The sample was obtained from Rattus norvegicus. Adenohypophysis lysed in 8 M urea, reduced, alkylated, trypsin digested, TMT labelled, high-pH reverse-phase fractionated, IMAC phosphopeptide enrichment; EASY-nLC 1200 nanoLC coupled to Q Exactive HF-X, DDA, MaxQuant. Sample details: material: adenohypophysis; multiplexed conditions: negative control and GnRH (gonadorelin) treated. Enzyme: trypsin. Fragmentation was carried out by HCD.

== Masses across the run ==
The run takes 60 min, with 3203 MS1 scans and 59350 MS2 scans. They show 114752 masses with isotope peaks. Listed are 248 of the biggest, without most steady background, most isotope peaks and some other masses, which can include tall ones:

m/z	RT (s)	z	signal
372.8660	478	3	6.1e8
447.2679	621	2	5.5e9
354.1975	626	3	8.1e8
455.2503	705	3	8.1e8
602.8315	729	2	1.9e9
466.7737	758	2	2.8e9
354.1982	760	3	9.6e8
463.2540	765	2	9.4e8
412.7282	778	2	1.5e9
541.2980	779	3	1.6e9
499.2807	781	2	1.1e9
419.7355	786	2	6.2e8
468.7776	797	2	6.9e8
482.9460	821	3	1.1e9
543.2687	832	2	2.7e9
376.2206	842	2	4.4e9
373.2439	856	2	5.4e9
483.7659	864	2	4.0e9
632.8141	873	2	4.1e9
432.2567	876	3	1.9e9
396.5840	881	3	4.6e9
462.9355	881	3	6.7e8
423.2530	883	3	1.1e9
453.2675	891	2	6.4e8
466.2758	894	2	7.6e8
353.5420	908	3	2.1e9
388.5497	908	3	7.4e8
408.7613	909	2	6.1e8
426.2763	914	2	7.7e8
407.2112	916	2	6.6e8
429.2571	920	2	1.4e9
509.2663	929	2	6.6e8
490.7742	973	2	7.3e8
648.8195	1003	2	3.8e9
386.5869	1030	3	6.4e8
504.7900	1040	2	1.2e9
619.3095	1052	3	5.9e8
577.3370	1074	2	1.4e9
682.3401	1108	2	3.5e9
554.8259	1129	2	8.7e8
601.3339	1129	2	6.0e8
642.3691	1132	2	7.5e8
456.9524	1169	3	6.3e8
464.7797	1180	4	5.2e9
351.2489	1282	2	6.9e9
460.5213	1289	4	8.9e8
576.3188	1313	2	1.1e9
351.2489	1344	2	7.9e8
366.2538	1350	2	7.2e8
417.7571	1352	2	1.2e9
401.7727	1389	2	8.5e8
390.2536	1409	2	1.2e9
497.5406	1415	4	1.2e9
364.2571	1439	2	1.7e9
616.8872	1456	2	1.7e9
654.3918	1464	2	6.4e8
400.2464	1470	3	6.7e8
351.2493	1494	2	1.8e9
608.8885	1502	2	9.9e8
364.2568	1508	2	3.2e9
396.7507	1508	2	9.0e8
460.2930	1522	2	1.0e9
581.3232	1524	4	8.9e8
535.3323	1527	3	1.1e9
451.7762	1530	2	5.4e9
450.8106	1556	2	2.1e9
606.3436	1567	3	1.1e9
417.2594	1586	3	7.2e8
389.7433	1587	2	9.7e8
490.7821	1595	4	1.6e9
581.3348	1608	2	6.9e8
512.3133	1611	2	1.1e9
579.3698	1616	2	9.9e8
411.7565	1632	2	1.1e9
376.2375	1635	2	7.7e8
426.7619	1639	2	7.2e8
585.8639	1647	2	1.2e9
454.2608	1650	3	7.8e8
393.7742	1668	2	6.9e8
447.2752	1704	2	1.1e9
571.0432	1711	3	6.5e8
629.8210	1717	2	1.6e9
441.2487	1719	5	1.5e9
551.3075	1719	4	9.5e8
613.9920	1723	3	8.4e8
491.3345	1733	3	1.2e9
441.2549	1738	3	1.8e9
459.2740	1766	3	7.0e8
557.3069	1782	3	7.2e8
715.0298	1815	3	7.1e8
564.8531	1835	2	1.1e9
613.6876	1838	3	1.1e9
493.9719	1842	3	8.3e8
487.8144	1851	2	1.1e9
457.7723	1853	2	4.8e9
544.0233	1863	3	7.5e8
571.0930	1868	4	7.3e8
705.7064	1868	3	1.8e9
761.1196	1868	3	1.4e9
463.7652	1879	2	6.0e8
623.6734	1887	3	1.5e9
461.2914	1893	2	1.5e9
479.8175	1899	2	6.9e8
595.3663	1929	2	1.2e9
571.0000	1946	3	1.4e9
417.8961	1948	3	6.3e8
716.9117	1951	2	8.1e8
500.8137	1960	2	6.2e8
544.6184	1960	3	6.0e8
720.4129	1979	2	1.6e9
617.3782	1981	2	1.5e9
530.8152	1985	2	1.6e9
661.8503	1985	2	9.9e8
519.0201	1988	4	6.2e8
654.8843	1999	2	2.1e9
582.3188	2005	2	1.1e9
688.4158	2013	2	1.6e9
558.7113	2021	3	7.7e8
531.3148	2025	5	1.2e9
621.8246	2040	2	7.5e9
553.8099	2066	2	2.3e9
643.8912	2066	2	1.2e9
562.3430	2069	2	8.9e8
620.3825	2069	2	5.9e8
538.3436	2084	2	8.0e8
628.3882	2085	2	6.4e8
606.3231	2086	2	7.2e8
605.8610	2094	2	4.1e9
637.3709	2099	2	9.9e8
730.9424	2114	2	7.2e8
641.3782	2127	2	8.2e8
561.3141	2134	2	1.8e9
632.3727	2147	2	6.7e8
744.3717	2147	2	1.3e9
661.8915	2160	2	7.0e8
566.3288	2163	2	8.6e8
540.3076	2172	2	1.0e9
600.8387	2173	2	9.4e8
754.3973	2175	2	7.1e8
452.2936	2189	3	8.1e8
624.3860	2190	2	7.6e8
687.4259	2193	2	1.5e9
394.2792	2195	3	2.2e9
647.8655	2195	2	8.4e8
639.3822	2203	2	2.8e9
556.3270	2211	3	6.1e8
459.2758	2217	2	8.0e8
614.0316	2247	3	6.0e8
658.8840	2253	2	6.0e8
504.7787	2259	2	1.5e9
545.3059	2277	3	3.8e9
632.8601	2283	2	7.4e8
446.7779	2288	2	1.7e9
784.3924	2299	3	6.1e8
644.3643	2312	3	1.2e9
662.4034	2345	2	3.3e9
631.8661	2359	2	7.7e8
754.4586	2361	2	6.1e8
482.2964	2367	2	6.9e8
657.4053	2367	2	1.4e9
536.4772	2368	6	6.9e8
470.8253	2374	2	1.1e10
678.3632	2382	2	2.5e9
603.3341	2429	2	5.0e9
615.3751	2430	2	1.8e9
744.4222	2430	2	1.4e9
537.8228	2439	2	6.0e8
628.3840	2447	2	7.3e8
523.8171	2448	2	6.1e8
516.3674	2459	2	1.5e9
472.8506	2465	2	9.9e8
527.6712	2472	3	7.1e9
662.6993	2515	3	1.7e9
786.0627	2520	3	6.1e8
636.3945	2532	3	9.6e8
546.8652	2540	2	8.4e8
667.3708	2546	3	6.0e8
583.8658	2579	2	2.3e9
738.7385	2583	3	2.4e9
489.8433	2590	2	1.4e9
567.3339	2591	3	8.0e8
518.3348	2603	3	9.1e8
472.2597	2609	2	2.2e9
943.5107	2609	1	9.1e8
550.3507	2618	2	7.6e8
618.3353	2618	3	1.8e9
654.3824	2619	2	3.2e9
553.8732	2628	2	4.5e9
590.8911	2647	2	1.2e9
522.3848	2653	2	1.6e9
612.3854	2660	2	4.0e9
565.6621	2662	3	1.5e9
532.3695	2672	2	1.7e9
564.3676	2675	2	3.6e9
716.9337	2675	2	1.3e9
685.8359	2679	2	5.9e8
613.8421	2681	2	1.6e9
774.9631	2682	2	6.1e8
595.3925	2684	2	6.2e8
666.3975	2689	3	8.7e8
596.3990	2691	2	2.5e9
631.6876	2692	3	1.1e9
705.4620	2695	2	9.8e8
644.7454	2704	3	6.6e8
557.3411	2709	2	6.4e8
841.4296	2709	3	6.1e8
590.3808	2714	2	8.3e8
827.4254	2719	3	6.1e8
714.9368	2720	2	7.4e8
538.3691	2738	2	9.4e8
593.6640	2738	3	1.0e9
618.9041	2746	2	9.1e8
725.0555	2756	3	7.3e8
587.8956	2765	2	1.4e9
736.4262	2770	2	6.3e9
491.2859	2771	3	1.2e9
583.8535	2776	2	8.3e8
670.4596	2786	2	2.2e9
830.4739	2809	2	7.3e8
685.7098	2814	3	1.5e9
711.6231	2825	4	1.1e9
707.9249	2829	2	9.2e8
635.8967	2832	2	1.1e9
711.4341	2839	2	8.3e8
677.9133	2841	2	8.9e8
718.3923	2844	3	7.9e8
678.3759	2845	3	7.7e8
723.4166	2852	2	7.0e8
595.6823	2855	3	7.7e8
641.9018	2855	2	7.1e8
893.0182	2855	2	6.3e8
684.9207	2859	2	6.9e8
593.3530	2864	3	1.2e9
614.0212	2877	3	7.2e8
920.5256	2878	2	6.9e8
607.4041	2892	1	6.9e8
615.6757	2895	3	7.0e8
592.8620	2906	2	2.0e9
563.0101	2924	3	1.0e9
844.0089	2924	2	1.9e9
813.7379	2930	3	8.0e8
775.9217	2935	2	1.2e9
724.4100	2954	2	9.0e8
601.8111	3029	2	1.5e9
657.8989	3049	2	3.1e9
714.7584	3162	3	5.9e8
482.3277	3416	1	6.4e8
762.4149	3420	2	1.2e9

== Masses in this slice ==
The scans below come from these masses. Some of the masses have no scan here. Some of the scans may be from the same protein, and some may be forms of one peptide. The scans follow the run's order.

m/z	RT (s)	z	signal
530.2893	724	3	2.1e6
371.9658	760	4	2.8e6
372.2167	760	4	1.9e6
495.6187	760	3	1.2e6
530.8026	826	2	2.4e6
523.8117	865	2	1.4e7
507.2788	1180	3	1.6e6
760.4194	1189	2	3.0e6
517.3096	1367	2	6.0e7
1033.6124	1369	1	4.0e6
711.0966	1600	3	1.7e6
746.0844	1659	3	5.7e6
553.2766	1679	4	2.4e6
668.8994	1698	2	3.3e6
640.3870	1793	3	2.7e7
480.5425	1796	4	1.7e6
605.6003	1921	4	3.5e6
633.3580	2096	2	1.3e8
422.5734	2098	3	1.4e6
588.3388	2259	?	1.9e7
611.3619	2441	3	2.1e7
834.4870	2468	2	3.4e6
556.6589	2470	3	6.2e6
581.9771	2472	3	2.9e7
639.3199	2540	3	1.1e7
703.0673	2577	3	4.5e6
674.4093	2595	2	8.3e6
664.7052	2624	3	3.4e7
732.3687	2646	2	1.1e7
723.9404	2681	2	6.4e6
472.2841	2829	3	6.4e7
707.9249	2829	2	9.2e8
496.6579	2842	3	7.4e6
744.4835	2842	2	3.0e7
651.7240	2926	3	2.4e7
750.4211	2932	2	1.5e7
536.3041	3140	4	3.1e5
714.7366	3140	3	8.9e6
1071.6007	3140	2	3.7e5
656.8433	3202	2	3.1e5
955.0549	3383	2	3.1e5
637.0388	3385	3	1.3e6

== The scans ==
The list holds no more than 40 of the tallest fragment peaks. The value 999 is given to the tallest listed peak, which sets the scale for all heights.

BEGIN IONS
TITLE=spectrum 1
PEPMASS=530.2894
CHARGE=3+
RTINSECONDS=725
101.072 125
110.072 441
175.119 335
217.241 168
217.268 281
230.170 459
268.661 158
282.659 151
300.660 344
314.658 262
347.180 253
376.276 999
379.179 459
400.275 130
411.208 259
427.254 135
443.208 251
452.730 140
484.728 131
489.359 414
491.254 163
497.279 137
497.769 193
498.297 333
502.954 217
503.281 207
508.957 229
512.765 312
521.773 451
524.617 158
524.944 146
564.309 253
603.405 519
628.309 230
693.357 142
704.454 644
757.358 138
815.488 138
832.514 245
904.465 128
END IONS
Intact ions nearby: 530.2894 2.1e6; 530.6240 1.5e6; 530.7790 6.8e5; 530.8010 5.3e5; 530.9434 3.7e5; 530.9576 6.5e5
Leading candidate: (tmt)-NM(ox)HEQTNIK(tmt)
Confidence: confident, 99%
Protein: Cytoplasmic phosphatidylinositol transfer protein 1 (Pitpnc1, A0A8I5ZSD8)
Annotation:
- imm. Q, 101.07
- imm. H, 110.07
- cleaved tag, 230.17
- b3 2+, 314.66
- y1, 376.28
- b4 2+, 379.18
- b2-CH4SO, 427.25
- b5 2+, 443.21
- b6-H2O 2+, 484.73
- y2, 489.36
- b2, 491.25
- parent-CH4SO 3+, 508.96
- parent-NH3 3+, 524.62
- b3-CH4SO, 564.31
- y3, 603.41
- b3, 628.31
- b4-CH4SO, 693.36
- y4, 704.45
- b4, 757.36
- y5-NH3, 815.49
- y5, 832.51

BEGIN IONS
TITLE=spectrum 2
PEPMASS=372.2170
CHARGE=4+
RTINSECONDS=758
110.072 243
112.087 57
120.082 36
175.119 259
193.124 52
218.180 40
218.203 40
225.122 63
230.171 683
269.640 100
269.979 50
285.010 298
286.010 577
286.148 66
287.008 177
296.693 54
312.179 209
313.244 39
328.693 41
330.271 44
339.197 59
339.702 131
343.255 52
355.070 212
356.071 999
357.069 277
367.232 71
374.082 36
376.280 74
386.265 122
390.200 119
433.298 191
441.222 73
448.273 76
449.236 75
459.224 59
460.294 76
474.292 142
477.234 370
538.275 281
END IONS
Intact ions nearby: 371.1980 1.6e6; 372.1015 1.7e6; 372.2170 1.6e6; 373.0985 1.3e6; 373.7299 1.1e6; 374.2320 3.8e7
Leading candidate: (tmt)-C(cam)SLK(tmt)PEHR as its M+1 isotope
Confidence: confident, 99%
Protein: Splicing factor, arginine/serine-rich 14 (Predicted) (Sugp2, A6KA71)
Annotation:
- imm. H, 110.07
- imm. R-NH3, 112.09
- y1, 175.12
- cleaved tag, 230.17
- y4 2+, 269.64
- y2, 312.18
- b1, 390.20
- y3, 441.22
- y5 2+, 448.27
- a2, 449.24
- b2-H2O, 459.22
- b4 2+, 474.29
- b2, 477.23
- y4, 538.28

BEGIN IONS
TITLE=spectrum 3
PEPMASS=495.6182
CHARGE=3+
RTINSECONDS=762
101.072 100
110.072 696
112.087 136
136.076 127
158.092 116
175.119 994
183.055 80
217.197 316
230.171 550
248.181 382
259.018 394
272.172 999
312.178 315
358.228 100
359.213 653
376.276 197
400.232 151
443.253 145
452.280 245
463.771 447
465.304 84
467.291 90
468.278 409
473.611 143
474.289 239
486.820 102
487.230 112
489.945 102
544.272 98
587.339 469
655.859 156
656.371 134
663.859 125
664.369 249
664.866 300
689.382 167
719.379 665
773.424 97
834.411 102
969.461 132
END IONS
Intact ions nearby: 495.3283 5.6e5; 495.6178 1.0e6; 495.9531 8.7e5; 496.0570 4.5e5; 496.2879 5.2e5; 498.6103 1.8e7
Leading candidate: (tmt)-C(cam)SLK(tmt)PEHR
Confidence: fairly confident, 85%
Alternative assignments: anything else - doubtful, 15%
Protein: Splicing factor, arginine/serine-rich 14 (Predicted) (Sugp2, A6KA71)
Annotation:
- imm. H, 110.07
- imm. R-NH3, 112.09
- y1-NH3, 158.09
- y1, 175.12
- cleaved tag, 230.17
- y2, 312.18
- b4 2+, 474.29
- parent-NH3 3+, 489.95
- b6 2+, 587.34

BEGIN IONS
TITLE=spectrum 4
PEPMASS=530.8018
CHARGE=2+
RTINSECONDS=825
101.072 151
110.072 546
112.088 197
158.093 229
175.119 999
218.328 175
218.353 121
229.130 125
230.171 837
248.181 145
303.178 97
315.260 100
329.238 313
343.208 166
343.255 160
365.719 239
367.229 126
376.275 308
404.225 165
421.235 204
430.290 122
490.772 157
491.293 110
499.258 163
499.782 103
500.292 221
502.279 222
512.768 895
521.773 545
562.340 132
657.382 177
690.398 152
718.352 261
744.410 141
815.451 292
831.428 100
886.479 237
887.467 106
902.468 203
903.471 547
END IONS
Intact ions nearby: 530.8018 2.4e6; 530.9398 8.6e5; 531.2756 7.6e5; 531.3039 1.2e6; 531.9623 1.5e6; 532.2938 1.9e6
Leading candidate: (tmt)-LGQESAAR
Confidence: confident, 98%
Protein: 2-oxoglutarate and iron-dependent oxygenase domain containing 2 (Ogfod2, A0ABK0LFE4)
Annotation:
- imm. Q, 101.07
- imm. R-NH3, 112.09
- y1-NH3, 158.09
- y1, 175.12
- y2-NH3, 229.13
- cleaved tag, 230.17
- a1, 315.26
- b1, 343.26
- y4, 404.23
- b4, 657.38
- y7, 718.35
- b5, 744.41
- b6, 815.45
- b7, 886.48

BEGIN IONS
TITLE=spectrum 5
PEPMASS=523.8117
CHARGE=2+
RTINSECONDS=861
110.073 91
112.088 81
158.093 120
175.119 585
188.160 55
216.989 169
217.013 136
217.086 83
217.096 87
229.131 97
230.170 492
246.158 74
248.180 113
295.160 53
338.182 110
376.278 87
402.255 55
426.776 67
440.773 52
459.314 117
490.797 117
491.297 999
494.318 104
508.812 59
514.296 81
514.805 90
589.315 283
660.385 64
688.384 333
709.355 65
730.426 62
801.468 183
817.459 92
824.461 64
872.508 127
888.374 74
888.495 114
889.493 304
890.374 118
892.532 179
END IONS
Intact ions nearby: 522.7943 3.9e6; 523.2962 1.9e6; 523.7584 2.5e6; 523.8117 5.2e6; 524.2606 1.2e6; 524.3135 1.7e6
Leading candidate: (tmt)-SSGQVLAR
Confidence: confident, 99%
Protein: Splicing factor, arginine/serine-rich 14 (Predicted) (Sugp2, A6KA71)
Annotation:
- imm. R-NH3, 112.09
- y1-NH3, 158.09
- y1, 175.12
- y2-NH3, 229.13
- cleaved tag, 230.17
- y2, 246.16
- parent-H2O 2+, 514.81
- b4, 589.32
- a5, 660.39
- b5, 688.38
- y7, 730.43
- b6, 801.47
- b7, 872.51

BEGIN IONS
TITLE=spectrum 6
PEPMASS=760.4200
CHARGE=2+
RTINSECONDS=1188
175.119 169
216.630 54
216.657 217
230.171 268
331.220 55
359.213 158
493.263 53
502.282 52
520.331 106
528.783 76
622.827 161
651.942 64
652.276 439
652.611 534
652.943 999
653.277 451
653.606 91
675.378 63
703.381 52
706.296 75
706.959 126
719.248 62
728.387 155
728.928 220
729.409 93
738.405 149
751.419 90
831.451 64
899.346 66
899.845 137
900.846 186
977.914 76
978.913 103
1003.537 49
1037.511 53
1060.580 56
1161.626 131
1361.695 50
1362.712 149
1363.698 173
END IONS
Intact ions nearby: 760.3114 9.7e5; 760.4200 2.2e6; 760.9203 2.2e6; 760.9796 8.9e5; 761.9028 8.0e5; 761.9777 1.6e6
Leading candidate: (tmt)-ETGSVQATAATVR
Confidence: fairly confident, 90%
Protein: Trophinin (AABR07037520.1, M0R5Z6)
Annotation:
- y1, 175.12
- cleaved tag, 230.17
- a1, 331.22
- b1, 359.21
- y10 2+, 502.28
- b5, 703.38
- parent-H2O 2+, 751.42
- b6, 831.45
- b8, 1003.54
- y11, 1060.58
- y12, 1161.63

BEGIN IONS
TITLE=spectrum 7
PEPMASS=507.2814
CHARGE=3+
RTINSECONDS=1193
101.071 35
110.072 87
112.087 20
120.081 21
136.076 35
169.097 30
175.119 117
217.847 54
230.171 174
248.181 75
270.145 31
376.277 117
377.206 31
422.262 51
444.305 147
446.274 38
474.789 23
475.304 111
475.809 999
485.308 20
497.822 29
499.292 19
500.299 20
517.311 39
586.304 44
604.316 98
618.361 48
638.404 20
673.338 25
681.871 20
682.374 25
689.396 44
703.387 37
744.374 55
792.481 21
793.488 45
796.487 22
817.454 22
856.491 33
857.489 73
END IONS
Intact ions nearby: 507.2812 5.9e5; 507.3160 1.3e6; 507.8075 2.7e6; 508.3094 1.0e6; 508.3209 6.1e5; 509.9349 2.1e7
Leading candidate: (tmt)-ETGSVQATAATVR
Confidence: confident, 99%
Protein: Trophinin (AABR07037520.1, M0R5Z6)
Annotation:
- imm. Q, 101.07
- imm. R-NH3, 112.09
- y1, 175.12
- cleaved tag, 230.17
- y4, 446.27
- y5, 517.31
- b4-H2O, 586.30
- b4, 604.32
- y6, 618.36
- y7, 689.40
- b5, 703.39
- y8, 817.45

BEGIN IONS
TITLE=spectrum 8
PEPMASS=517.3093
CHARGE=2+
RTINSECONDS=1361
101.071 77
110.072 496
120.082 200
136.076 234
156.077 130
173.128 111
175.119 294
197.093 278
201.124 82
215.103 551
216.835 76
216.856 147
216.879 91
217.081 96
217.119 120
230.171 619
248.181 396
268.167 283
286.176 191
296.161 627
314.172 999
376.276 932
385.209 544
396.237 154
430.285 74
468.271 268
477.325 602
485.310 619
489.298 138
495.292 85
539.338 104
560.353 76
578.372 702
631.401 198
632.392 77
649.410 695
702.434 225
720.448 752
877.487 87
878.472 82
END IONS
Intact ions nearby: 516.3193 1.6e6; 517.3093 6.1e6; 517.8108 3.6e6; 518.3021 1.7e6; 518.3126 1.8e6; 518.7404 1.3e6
Leading candidate: (ac)-ATVAATTK(tmt)
Confidence: confident, 99%
Protein: RuvB-like helicase (Ruvbl2, Q4QQS4)
Annotation:
- int TV-CO, 173.13
- b2-H2O, 197.09
- int TV, 201.12
- b2, 215.10
- cleaved tag, 230.17
- a3, 286.18
- b3-H2O, 296.16
- b3, 314.17
- y1, 376.28
- b4, 385.21
- y2, 477.33
- y3, 578.37
- y4-H2O, 631.40
- y4, 649.41
- y5-H2O, 702.43
- y5, 720.45

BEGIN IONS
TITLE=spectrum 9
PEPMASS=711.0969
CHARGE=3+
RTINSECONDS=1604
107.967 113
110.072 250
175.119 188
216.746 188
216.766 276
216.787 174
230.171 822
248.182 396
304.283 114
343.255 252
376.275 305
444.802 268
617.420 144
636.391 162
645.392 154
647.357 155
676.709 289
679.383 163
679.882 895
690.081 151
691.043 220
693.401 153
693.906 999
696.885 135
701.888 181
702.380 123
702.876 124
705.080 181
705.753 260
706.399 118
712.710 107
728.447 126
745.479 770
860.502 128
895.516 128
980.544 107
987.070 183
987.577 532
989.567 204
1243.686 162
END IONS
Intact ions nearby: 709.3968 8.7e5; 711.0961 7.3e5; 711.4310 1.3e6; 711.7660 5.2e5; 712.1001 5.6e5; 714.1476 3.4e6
Leading candidate: (tmt)-ITSK(tmt)PQGTN(deam)QIQK(tmt)
Confidence: confident, 99%
Protein: Splicing factor, arginine/serine-rich 14 (Predicted) (Sugp2, A6KA71)
Annotation:
- cleaved tag, 230.17
- b1, 343.26
- y1, 376.28
- b4 2+, 444.80
- y3, 617.42
- b8 2+, 636.39
- b9 2+, 693.91
- y4-NH3, 728.45
- y4, 745.48
- y5, 860.50
- y9, 1243.69

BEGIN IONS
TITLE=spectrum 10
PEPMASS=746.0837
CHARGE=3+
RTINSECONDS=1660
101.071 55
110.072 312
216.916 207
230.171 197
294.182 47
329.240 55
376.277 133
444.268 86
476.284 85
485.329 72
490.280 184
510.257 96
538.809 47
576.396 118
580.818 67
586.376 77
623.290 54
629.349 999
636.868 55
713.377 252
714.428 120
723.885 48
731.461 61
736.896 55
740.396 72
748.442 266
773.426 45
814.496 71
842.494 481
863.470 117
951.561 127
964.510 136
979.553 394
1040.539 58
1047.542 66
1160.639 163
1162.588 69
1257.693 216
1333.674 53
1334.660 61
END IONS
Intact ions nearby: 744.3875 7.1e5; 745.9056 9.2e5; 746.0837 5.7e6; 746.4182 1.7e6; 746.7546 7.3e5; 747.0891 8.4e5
Leading candidate: (tmt)-AALTQQHPPVTN(deam)GDTVK(tmt)
Confidence: confident, 99%
Protein: Cyclic AMP-dependent transcription factor ATF-2 (Atf2, Q00969)
Annotation:
- imm. Q, 101.07
- imm. H, 110.07
- cleaved tag, 230.17
- int PPV, 294.18
- y1, 376.28
- b3, 485.33
- b7 2+, 490.28
- int PPVTN(deam), 510.26
- b8 2+, 538.81
- y3, 576.40
- y9 2+, 580.82
- b4, 586.38
- y10 2+, 629.35
- b10 2+, 636.87
- b5, 714.43
- y5, 748.44
- a6, 814.50
- b6, 842.49
- y6, 863.47
- a7, 951.56
- y7, 964.51
- b7, 979.55
- y9, 1160.64
- y10, 1257.69

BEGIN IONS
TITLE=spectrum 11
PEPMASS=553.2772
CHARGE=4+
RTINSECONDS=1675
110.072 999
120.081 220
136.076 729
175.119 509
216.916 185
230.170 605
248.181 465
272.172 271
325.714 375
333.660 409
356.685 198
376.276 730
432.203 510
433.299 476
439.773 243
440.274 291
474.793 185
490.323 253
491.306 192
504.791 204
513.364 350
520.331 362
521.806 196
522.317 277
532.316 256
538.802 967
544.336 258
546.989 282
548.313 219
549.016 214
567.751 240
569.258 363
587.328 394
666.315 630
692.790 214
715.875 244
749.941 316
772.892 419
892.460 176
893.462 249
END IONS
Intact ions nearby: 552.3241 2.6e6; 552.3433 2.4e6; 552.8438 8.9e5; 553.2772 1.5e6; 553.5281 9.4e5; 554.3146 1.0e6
Leading candidate: (tmt)-FLISDRDPPC(cam)NPHC(cam)PR
Confidence: confident, 99%
Protein: SPARC-related modular calcium binding protein 1 (Smoc1, Q6IE50)
Annotation:
- imm. H, 110.07
- imm. F, 120.08
- y1, 175.12
- cleaved tag, 230.17
- y2, 272.17
- y5 2+, 333.66
- y3, 432.20
- b2, 490.32
- b7 2+, 538.80
- parent-NH3 4+, 549.02
- y9 2+, 567.75
- y4, 569.26
- b8 2+, 587.33
- y5, 666.32
- b10 2+, 715.88
- b11 2+, 772.89

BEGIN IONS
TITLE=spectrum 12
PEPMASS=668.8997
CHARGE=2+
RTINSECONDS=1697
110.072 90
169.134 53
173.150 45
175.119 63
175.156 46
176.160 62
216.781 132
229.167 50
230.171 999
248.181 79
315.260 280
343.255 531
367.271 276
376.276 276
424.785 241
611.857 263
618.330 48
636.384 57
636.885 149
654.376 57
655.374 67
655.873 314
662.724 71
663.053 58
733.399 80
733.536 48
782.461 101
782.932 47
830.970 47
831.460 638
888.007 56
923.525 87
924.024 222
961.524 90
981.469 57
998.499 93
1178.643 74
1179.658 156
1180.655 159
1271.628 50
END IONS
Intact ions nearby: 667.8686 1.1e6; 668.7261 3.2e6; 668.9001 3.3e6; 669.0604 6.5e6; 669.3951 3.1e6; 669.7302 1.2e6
Leading candidate: (tmt)-LGFDAIDK(tmt)
Confidence: doubtful, 35%
Alternative assignments: anything else - leaning, 65%
Protein: Splicing factor, arginine/serine-rich 14 (Predicted) (Sugp2, A6KA71), if the peptide is right
Annotation:
- cleaved tag, 230.17
- a1, 315.26
- b1, 343.26
- y1, 376.28
- b5, 733.40
- b7, 961.52

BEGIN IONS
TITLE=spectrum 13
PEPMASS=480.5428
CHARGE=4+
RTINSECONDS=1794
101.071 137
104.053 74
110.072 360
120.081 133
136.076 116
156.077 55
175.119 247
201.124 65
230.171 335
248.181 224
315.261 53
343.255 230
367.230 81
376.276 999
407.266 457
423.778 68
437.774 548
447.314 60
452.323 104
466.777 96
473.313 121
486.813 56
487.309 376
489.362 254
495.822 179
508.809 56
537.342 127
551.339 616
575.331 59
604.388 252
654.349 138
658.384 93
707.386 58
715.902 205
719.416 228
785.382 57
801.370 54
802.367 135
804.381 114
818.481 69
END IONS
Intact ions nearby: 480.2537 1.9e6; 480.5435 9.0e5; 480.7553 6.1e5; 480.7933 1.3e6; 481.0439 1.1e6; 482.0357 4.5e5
Leading candidate: (tmt)-K(tmt)GTEVQVDDIK(tmt)
Confidence: confident, 99%
Protein: RuvB-like helicase (Ruvbl2, Q4QQS4)
Annotation:
- imm. Q, 101.07
- cleaved tag, 230.17
- y1, 376.28
- b4 2+, 437.77
- b5 2+, 487.31
- y2, 489.36
- b6 2+, 551.34
- y3, 604.39
- b8 2+, 658.38
- b9-NH3 2+, 707.39
- b9 2+, 715.90
- y4, 719.42
- y5, 818.48

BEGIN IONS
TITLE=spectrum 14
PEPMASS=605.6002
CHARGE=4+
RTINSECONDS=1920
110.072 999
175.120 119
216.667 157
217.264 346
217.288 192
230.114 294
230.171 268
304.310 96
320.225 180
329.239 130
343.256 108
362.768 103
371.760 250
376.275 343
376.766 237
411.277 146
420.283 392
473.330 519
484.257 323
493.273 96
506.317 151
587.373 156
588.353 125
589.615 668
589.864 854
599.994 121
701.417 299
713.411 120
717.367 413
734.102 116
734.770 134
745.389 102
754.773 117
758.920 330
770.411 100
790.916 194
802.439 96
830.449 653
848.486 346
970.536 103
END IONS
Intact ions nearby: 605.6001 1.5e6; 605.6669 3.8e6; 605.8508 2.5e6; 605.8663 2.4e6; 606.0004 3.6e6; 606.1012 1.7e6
Leading candidate: no reliable match

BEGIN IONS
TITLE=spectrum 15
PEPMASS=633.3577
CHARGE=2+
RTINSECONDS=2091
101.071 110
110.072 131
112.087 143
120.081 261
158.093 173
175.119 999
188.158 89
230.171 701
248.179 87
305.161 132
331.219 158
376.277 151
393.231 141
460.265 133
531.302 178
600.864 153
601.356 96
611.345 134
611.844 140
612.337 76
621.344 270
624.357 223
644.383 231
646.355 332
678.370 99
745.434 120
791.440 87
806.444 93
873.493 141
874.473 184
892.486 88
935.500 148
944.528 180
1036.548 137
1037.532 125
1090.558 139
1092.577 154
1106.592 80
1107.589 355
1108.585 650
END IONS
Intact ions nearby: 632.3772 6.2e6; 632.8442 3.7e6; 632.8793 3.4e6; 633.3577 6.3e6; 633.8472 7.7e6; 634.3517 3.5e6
Leading candidate: (tmt)-TEALTQAFR
Confidence: confident, 99%
Protein: RuvB-like helicase (Ruvbl2, Q4QQS4)
Annotation:
- imm. Q, 101.07
- imm. R-NH3, 112.09
- imm. F, 120.08
- y1-NH3, 158.09
- y1, 175.12
- cleaved tag, 230.17
- y2-NH3, 305.16
- b1, 331.22
- y3, 393.23
- b2, 460.27
- b3, 531.30
- parent-H2O 2+, 624.36
- b4, 644.38
- b5, 745.43
- y7, 806.44
- b6, 873.49
- y8, 935.50
- b7, 944.53

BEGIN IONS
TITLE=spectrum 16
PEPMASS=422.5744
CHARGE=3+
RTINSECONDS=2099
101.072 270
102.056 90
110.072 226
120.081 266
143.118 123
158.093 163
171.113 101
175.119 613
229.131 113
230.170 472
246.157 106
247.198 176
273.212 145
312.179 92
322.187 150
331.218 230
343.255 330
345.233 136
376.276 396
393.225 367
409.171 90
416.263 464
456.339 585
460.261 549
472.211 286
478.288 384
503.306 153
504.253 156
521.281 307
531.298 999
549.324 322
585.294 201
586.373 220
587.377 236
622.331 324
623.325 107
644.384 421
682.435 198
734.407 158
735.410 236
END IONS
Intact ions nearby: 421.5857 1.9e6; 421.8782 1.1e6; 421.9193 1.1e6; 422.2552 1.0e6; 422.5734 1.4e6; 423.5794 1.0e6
The same neutral mass as scan 15, in a different charge state and at about the same time. The peaks in common include scan 15's b1, b2, b3, b4, y1 and y3.
Leading candidate: (tmt)-TEALTQAFR
Confidence: confident, 99%
Protein: RuvB-like helicase (Ruvbl2, Q4QQS4)
Annotation:
- imm. Q, 101.07
- imm. E, 102.06
- imm. F, 120.08
- y1-NH3, 158.09
- y1, 175.12
- cleaved tag, 230.17
- y2, 322.19
- b1, 331.22
- y3, 393.23
- b2, 460.26
- a3, 503.31
- y4-NH3, 504.25
- y4, 521.28
- b3, 531.30
- y5, 622.33
- b4, 644.38
- y6, 735.41

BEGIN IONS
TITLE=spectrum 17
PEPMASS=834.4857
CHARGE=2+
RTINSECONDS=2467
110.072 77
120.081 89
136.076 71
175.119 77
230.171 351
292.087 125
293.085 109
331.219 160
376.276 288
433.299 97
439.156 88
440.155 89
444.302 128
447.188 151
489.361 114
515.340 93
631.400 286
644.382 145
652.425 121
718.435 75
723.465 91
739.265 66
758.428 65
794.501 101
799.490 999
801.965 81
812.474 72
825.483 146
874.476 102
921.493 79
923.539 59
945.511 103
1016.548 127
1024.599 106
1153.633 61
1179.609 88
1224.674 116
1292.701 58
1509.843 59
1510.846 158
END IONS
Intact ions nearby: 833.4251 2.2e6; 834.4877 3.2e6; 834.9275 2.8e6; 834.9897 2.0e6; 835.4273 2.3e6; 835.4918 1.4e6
Leading candidate: (tmt)-TIAETEAAYLK(tmt)
Confidence: confident, 99%
Protein: SS nuclear autoantigen 1 (Ssna1, A0A8I6ACI2)
Annotation:
- imm. Y, 136.08
- cleaved tag, 230.17
- b1, 331.22
- y1, 376.28
- b2, 444.30
- y2, 489.36
- b3, 515.34
- b4, 644.38
- y3, 652.43
- y4, 723.47
- y5, 794.50
- parent-H2O 2+, 825.48
- b6, 874.48
- y6, 923.54
- b7, 945.51
- b8, 1016.55
- y7, 1024.60
- y8, 1153.63
- b9, 1179.61
- y9, 1224.67
- b10, 1292.70

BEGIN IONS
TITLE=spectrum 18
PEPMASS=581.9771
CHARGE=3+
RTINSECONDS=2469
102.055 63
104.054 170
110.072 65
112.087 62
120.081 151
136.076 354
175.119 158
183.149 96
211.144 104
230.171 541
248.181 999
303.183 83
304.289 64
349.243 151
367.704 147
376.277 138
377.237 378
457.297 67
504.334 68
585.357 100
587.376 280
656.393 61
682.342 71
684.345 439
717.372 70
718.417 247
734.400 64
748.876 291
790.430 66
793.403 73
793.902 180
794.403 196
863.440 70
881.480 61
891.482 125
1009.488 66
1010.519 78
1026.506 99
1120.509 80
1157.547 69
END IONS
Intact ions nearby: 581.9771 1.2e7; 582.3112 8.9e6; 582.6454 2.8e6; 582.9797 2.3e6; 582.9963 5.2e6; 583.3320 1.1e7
Leading candidate: no peptide assigned

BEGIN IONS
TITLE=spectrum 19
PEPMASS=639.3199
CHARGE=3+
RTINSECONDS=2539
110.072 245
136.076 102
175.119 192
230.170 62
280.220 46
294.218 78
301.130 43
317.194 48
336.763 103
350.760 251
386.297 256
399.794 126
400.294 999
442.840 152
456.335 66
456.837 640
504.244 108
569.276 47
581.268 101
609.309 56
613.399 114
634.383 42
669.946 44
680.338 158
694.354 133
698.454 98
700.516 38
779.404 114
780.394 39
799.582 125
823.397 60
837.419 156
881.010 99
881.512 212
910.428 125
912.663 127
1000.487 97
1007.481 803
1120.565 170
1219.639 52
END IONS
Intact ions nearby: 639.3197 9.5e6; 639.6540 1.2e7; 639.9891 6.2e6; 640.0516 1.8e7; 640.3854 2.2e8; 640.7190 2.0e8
Leading candidate: (tmt)-YTDIDYHVFTDAAR
Confidence: confident, 99%
Protein: GPI alpha-1,4-mannosyltransferase I, catalytic subunit (Pigm, Q9EQY6)
Annotation:
- imm. H, 110.07
- imm. Y, 136.08
- y1, 175.12
- cleaved tag, 230.17
- y3, 317.19
- b7 2+, 569.28
- b3, 609.31
- y6, 680.34
- y7, 779.40
- b5, 837.42
- b6, 1000.49

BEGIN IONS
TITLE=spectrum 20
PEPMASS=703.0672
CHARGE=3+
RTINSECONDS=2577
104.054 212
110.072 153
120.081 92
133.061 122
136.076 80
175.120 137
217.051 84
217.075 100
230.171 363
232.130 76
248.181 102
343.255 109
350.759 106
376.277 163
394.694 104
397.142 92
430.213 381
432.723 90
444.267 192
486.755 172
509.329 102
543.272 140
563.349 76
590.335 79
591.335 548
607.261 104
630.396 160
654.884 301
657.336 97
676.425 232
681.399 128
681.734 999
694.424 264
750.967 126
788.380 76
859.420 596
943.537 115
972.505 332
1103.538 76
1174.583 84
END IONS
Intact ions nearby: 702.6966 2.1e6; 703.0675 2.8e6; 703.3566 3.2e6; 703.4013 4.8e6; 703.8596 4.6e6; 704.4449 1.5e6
Leading candidate: (tmt)-LK(tmt)PGYLEQLPGM(ox)MR
Confidence: tentative, 50%
Alternative assignments: (tmt)-LK(tmt)PGYLEQLPGMM(ox)R - tentative, 45%
Protein: Glutathione S-transferase Mu 7 (Gstm7, P08009)
Annotation (best match):
- imm. M, 104.05
- imm. Y, 136.08
- y1, 175.12
- cleaved tag, 230.17
- b1, 343.26
- b2 2+, 350.76
- b5 2+, 509.33
- y5-CH4SO, 543.27
- b7 2+, 630.40
- parent-CH4SO 3+, 681.73
- b8 2+, 694.42
- b9 2+, 750.97

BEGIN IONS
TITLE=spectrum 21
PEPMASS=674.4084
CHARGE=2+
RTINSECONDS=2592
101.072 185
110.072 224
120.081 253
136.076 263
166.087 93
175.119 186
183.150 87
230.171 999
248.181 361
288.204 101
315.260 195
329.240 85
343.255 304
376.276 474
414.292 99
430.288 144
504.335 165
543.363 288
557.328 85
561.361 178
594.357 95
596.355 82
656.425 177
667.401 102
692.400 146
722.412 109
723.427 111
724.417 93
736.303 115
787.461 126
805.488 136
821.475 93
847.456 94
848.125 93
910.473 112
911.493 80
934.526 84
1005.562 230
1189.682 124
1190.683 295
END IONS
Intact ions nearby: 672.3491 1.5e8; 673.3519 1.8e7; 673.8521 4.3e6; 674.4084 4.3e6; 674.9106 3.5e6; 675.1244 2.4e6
Leading candidate: (tmt)-LPISM(ox)GQK(tmt)
Confidence: tentative, 55%
Alternative assignments: anything else - tentative, 45%
Protein: RCG20570 (rCG_20570, A6K5N1), if the peptide is right
Annotation:
- imm. Q, 101.07
- cleaved tag, 230.17
- a1, 315.26
- b1, 343.26
- y1, 376.28
- y2, 504.34
- y3, 561.36
- b5, 787.46
- y7, 1005.56

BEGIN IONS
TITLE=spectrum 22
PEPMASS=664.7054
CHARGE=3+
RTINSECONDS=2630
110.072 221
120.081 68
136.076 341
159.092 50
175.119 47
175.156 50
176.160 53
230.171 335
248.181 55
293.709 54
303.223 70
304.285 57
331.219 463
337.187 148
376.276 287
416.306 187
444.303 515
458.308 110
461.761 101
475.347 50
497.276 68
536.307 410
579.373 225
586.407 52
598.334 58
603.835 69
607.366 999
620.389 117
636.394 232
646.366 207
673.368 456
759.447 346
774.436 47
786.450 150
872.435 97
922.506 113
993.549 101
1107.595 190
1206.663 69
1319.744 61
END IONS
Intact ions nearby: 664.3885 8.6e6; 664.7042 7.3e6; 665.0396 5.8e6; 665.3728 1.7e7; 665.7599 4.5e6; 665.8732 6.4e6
Leading candidate: (tmt)-TSLDLYANVIHC(cam)K(tmt)
Confidence: confident, 98%
Protein: Isocitrate dehydrogenase [NAD] subunit gamma 1, mitochondrial (Idh3g, P41565)
Annotation:
- imm. H, 110.07
- imm. Y, 136.08
- cleaved tag, 230.17
- a1, 303.22
- b1, 331.22
- y3 2+, 337.19
- y1, 376.28
- y2, 536.31
- b4, 646.37
- y3, 673.37
- b5, 759.45
- y4, 786.45
- b6, 922.51
- b7, 993.55
- b8, 1107.60
- b9, 1206.66
- b10, 1319.74

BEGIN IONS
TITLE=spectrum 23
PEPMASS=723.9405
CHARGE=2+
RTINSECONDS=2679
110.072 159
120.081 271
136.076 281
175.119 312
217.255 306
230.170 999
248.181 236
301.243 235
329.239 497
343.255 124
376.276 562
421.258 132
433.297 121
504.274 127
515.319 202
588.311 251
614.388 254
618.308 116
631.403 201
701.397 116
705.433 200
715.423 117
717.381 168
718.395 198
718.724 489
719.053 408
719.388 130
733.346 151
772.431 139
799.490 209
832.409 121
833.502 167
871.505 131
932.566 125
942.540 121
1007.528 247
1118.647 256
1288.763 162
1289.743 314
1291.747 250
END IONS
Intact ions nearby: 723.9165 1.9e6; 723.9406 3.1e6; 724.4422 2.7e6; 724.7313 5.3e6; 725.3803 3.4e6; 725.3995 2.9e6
Leading candidate: (tmt)-VWVQSLEK(tmt)
Confidence: confident, 99%
Protein: Cyclic AMP-dependent transcription factor ATF-2 (Atf2, Q00969)
Annotation:
- cleaved tag, 230.17
- a1, 301.24
- b1, 329.24
- y1, 376.28
- b2, 515.32
- b3, 614.39
- y4, 705.43
- parent-NH3 2+, 715.42
- y5, 833.50
- y6, 932.57
- y7, 1118.65

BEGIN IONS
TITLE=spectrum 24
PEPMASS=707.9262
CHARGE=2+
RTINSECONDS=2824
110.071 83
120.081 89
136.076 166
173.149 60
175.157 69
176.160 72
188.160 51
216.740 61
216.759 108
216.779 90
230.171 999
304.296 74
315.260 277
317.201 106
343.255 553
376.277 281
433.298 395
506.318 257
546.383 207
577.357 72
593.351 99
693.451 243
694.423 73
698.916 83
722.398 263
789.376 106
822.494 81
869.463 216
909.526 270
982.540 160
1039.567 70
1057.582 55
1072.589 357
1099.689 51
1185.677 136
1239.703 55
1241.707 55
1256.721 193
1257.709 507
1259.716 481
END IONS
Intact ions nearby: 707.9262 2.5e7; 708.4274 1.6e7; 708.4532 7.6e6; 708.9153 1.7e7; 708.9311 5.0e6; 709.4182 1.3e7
Leading candidate: (tmt)-LYSEFLGK(tmt)
Confidence: fairly confident, 90%
Alternative assignments: (tmt)-IYSEFLGK(tmt) - doubtful, 10%
Protein: Glutathione S-transferase Mu 7 (Gstm7, P08009) (or a close relative)
Annotation (best match):
- imm. F, 120.08
- imm. Y, 136.08
- cleaved tag, 230.17
- a1, 315.26
- b1, 343.26
- y1, 376.28
- y2, 433.30
- b2, 506.32
- y3, 546.38
- b3, 593.35
- y4, 693.45
- parent-H2O 2+, 698.92
- b4, 722.40
- y5, 822.49
- b5, 869.46
- y6, 909.53
- b6, 982.54
- b7, 1039.57
- y7, 1072.59

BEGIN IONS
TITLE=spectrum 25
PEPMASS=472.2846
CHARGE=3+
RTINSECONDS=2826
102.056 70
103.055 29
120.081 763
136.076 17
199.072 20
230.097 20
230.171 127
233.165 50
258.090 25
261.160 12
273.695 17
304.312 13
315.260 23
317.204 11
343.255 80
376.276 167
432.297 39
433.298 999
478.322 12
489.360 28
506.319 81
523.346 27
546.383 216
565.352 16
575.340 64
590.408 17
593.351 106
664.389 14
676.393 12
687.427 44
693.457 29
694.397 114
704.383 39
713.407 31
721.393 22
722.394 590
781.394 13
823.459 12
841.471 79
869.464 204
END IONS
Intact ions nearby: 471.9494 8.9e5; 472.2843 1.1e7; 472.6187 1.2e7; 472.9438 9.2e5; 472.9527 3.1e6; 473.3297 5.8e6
The same neutral mass as scan 24, in a different charge state and at about the same time. Shared peaks include that scan's b2, b3, b4, b5, y1, y2, y3 and y4.
Leading candidate: (tmt)-LYSEFLGK(tmt)
Confidence: fairly confident, 90%
Alternative assignments: (tmt)-IYSEFLGK(tmt) - doubtful, 10%
Protein: Glutathione S-transferase Mu 7 (Gstm7, P08009) (or a close relative)
Annotation (best match):
- imm. E, 102.06
- imm. F, 120.08
- imm. Y, 136.08
- cleaved tag, 230.17
- int FL-CO, 233.17
- int FL, 261.16
- y3 2+, 273.70
- a1, 315.26
- b1, 343.26
- y1, 376.28
- y2, 433.30
- a2, 478.32
- b2, 506.32
- y3, 546.38
- a3, 565.35
- b3-H2O, 575.34
- b3, 593.35
- y4, 693.46
- a4, 694.40
- b4-H2O, 704.38
- b4, 722.39
- a5, 841.47
- b5, 869.46

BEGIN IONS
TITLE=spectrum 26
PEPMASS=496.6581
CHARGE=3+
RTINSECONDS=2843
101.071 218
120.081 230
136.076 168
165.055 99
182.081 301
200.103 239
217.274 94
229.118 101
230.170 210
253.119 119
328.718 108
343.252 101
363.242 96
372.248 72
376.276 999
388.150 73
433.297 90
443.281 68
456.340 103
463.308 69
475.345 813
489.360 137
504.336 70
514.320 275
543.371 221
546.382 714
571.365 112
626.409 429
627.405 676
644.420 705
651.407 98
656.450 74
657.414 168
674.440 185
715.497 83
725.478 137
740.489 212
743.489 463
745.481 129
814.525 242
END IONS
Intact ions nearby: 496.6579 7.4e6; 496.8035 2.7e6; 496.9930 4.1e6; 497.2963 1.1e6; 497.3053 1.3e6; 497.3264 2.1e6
Leading candidate: (tmt)-LLSTVAQAVK(tmt)
Confidence: confident, 99%
Protein: Protein disulfide-isomerase A5 (Pdia5, Q5I0H9)
Annotation:
- imm. Q, 101.07
- int AQ, 200.10
- cleaved tag, 230.17
- b1, 343.25
- y1, 376.28
- b2, 456.34
- y2, 475.35
- b3, 543.37
- y3, 546.38
- b4-H2O, 626.41
- b4, 644.42
- y4-NH3, 657.41
- y4, 674.44
- a5, 715.50
- b5-H2O, 725.48
- b5, 743.49
- y5, 745.48
- b6, 814.53

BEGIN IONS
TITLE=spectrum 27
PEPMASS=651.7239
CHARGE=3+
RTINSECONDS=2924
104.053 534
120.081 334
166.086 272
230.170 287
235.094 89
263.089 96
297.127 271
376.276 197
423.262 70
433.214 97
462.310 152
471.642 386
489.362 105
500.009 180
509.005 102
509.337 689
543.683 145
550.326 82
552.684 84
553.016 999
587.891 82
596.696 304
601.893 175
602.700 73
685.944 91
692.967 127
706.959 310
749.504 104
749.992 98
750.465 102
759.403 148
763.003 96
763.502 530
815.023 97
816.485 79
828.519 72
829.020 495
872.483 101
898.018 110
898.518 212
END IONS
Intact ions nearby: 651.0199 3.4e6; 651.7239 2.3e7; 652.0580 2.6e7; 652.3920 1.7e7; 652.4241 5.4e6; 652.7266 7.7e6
Leading candidate: (tmt)-K(tmt)EEK(tmt)PLLMMF
Confidence: confident, 99%
Protein: Protein disulfide-isomerase A5 (Pdia5, Q5I0H9)
Annotation:
- imm. M, 104.05
- imm. F, 120.08
- y1, 166.09
- cleaved tag, 230.17
- y2, 297.13
- b3 2+, 423.26
- b4 2+, 601.89
- b6 2+, 706.96
- b7 2+, 763.50
- b8 2+, 829.02

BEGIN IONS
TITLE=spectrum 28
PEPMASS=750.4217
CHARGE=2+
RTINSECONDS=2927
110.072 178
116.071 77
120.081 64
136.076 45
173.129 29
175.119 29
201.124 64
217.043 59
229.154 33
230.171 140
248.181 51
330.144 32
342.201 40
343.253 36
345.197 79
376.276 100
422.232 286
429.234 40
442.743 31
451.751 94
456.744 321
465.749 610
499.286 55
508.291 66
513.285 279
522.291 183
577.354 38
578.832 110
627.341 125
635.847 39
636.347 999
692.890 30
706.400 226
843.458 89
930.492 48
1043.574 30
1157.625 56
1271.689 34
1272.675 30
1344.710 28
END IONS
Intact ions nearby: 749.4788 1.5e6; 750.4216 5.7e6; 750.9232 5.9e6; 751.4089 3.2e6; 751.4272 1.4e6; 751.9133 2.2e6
Leading candidate: (tmt)-LYAEHSLLDLP
Confidence: confident, 99%
Protein: Ceramide-1-phosphate transfer protein (Cptp, Q5XIS2)
Annotation:
- imm. H, 110.07
- y1, 116.07
- imm. Y, 136.08
- int SL-CO, 173.13
- int SL, 201.12
- y2, 229.15
- cleaved tag, 230.17
- int LLD, 342.20
- b1, 343.25
- b5 2+, 422.23
- int SLLD, 429.23
- b6-H2O 2+, 456.74
- b6 2+, 465.75
- b7-H2O 2+, 513.29
- b7 2+, 522.29
- b3, 577.35
- b8 2+, 578.83
- b9-H2O 2+, 627.34
- b9 2+, 636.35
- b10 2+, 692.89
- b4, 706.40
- b5, 843.46
- b6, 930.49
- b7, 1043.57
- b9, 1271.69

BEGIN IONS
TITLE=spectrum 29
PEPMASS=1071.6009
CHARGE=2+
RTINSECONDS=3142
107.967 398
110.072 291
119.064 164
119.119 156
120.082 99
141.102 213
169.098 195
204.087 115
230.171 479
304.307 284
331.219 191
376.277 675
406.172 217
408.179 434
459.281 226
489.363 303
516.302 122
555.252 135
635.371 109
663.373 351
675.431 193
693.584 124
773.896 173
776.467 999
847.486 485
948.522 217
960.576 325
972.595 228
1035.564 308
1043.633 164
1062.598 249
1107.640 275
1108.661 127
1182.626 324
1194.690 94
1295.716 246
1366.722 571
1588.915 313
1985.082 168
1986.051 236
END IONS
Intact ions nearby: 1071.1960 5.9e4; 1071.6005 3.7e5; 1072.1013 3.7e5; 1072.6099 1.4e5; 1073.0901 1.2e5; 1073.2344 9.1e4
Leading candidate: (tmt)-TQGFLALFSGDTGEIK(tmt)
Confidence: confident, 99%
Protein: RuvB-like helicase (Ruvbl2, Q4QQS4)
Annotation:
- imm. F, 120.08
- cleaved tag, 230.17
- b1, 331.22
- y1, 376.28
- b2, 459.28
- y2, 489.36
- b3, 516.30
- a4, 635.37
- b4, 663.37
- y4, 675.43
- y5, 776.47
- b6, 847.49
- y7, 948.52
- b7, 960.58
- y8, 1035.56
- parent-H2O 2+, 1062.60
- b8, 1107.64
- y9, 1182.63
- b9, 1194.69
- y10, 1295.72
- b11, 1366.72

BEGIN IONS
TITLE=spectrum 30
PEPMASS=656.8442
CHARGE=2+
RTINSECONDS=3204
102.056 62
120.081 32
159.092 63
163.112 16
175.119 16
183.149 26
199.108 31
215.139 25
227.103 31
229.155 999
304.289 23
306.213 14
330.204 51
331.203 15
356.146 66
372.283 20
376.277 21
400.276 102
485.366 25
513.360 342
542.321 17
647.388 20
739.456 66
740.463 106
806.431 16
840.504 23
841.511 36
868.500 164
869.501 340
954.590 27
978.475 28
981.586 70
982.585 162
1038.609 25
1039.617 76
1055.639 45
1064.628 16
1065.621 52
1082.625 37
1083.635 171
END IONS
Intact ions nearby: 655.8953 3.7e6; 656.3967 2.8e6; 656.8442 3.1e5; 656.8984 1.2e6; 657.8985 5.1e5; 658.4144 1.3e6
Leading candidate: unassigned

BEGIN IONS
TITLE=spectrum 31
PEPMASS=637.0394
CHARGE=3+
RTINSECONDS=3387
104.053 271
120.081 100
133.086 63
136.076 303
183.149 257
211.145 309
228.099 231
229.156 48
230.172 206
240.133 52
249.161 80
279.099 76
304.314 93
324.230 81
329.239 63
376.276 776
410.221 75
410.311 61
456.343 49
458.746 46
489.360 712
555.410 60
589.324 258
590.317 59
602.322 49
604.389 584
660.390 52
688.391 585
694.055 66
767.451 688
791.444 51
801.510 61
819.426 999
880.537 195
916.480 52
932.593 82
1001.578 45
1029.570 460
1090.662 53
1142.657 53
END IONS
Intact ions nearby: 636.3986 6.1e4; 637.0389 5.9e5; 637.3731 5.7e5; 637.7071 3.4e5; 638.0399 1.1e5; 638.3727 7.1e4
Leading candidate: (tmt)-VMEVMPLIYDLK(tmt)
Confidence: confident, 99%
Protein: Pyruvate dehydrogenase phosphatase regulatory subunit, mitochondrial (Pdpr, A0A8I5ZQQ3)
Annotation:
- imm. M, 104.05
- imm. Y, 136.08
- int PL-CO, 183.15
- int PL, 211.15
- cleaved tag, 230.17
- int YD, 279.10
- int PLI, 324.23
- b1, 329.24
- y1, 376.28
- y2, 489.36
- b3, 589.32
- int PLIYD, 602.32
- y3, 604.39
- b4, 688.39
- y4, 767.45
- b5, 819.43
- y5, 880.54
- b6, 916.48
- a7, 1001.58
- b7, 1029.57
- y7, 1090.66
- b8, 1142.66

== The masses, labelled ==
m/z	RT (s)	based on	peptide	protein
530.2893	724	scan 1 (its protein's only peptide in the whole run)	(tmt)-NM(ox)HEQTNIK(tmt)	Pitpnc1 (rests on one peptide)
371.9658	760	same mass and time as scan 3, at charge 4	(tmt)-C(cam)SLK(tmt)PEHR	Sugp2
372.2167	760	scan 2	(tmt)-C(cam)SLK(tmt)PEHR as its M+1 isotope	Sugp2
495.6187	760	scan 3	(tmt)-C(cam)SLK(tmt)PEHR	Sugp2
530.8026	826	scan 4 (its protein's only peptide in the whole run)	(tmt)-LGQESAAR	Ogfod2 (rests on one peptide)
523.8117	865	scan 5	(tmt)-SSGQVLAR	Sugp2
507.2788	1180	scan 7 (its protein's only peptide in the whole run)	(tmt)-ETGSVQATAATVR	Trophinin (M0R5Z6) (rests on one peptide)
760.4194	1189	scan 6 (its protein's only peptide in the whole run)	(tmt)-ETGSVQATAATVR	Trophinin (M0R5Z6) (rests on one peptide)
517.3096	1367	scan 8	(ac)-ATVAATTK(tmt)	Ruvbl2
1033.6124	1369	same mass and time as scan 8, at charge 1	(ac)-ATVAATTK(tmt)	Ruvbl2
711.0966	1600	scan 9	(tmt)-ITSK(tmt)PQGTN(deam)QIQK(tmt)	Sugp2
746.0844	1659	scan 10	(tmt)-AALTQQHPPVTN(deam)GDTVK(tmt)	Atf2
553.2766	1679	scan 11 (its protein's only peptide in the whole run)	(tmt)-FLISDRDPPC(cam)NPHC(cam)PR	Smoc1 (rests on one peptide)
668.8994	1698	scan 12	(tmt)-LGFDAIDK(tmt) (only a guess)	Sugp2, if the peptide is right
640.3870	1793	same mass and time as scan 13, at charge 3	(tmt)-K(tmt)GTEVQVDDIK(tmt)	Ruvbl2
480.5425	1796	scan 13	(tmt)-K(tmt)GTEVQVDDIK(tmt)	Ruvbl2
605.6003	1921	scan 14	no label	-
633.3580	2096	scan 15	(tmt)-TEALTQAFR	Ruvbl2
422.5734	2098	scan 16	(tmt)-TEALTQAFR	Ruvbl2
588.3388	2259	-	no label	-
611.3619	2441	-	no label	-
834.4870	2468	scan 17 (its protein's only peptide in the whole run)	(tmt)-TIAETEAAYLK(tmt)	Ssna1 (rests on one peptide)
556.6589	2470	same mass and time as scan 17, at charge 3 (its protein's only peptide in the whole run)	(tmt)-TIAETEAAYLK(tmt)	Ssna1 (rests on one peptide)
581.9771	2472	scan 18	no label	-
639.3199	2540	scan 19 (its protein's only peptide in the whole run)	(tmt)-YTDIDYHVFTDAAR	Pigm (rests on one peptide)
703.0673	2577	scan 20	(tmt)-LK(tmt)PGYLEQLPGM(ox)MR (site uncertain)	Gstm7
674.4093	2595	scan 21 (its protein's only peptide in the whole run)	(tmt)-LPISM(ox)GQK(tmt) (uncertain)	RCG20570 (A6K5N1), if the peptide is right (rests on one peptide)
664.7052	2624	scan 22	(tmt)-TSLDLYANVIHC(cam)K(tmt)	Idh3g
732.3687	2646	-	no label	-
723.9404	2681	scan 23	(tmt)-VWVQSLEK(tmt)	Atf2
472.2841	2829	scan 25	(tmt)-LYSEFLGK(tmt)	Gstm7 (or a close relative)
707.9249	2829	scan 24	(tmt)-LYSEFLGK(tmt)	Gstm7 (or a close relative)
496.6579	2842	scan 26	(tmt)-LLSTVAQAVK(tmt)	Pdia5
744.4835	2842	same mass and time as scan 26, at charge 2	(tmt)-LLSTVAQAVK(tmt)	Pdia5
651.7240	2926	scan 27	(tmt)-K(tmt)EEK(tmt)PLLMMF	Pdia5
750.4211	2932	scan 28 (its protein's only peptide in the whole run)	(tmt)-LYAEHSLLDLP	Cptp (rests on one peptide)
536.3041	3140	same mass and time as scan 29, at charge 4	(tmt)-TQGFLALFSGDTGEIK(tmt)	Ruvbl2
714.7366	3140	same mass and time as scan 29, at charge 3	(tmt)-TQGFLALFSGDTGEIK(tmt)	Ruvbl2
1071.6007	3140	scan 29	(tmt)-TQGFLALFSGDTGEIK(tmt)	Ruvbl2
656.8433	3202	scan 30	no label	-
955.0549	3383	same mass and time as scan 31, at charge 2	(tmt)-VMEVMPLIYDLK(tmt)	Pdpr
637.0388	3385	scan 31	(tmt)-VMEVMPLIYDLK(tmt)	Pdpr

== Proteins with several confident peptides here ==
- Scans 2, 3, 5 and 9: 3 peptides of Splicing factor, arginine/serine-rich 14 (Predicted) (Sugp2, A6KA71). These scans cover residues 196-203, 251-263 and 361-368 of its 1068 residues. Scan 12 may belong here too.
- Scans 8, 13, 15, 16 and 29: 4 peptides of RuvB-like helicase (Ruvbl2, Q4QQS4). These scans cover residues 2-9, 116-124, 254-269 and 417-427 of its 463 residues.
- Scans 10 and 23: 2 peptides of Cyclic AMP-dependent transcription factor ATF-2 (Atf2, Q00969). These scans cover residues 262-278 and 357-364 of its 487 residues.
- Scans 20, 24 and 25: 2 peptides of Glutathione S-transferase Mu 7 (Gstm7, P08009). These scans cover residues 123-144 of its 218 residues. 1 of the peptides could also come from a close relative.
- Scans 26 and 27: 2 peptides of Protein disulfide-isomerase A5 (Pdia5, Q5I0H9). These scans cover residues 64-73 and 166-175 of its 517 residues.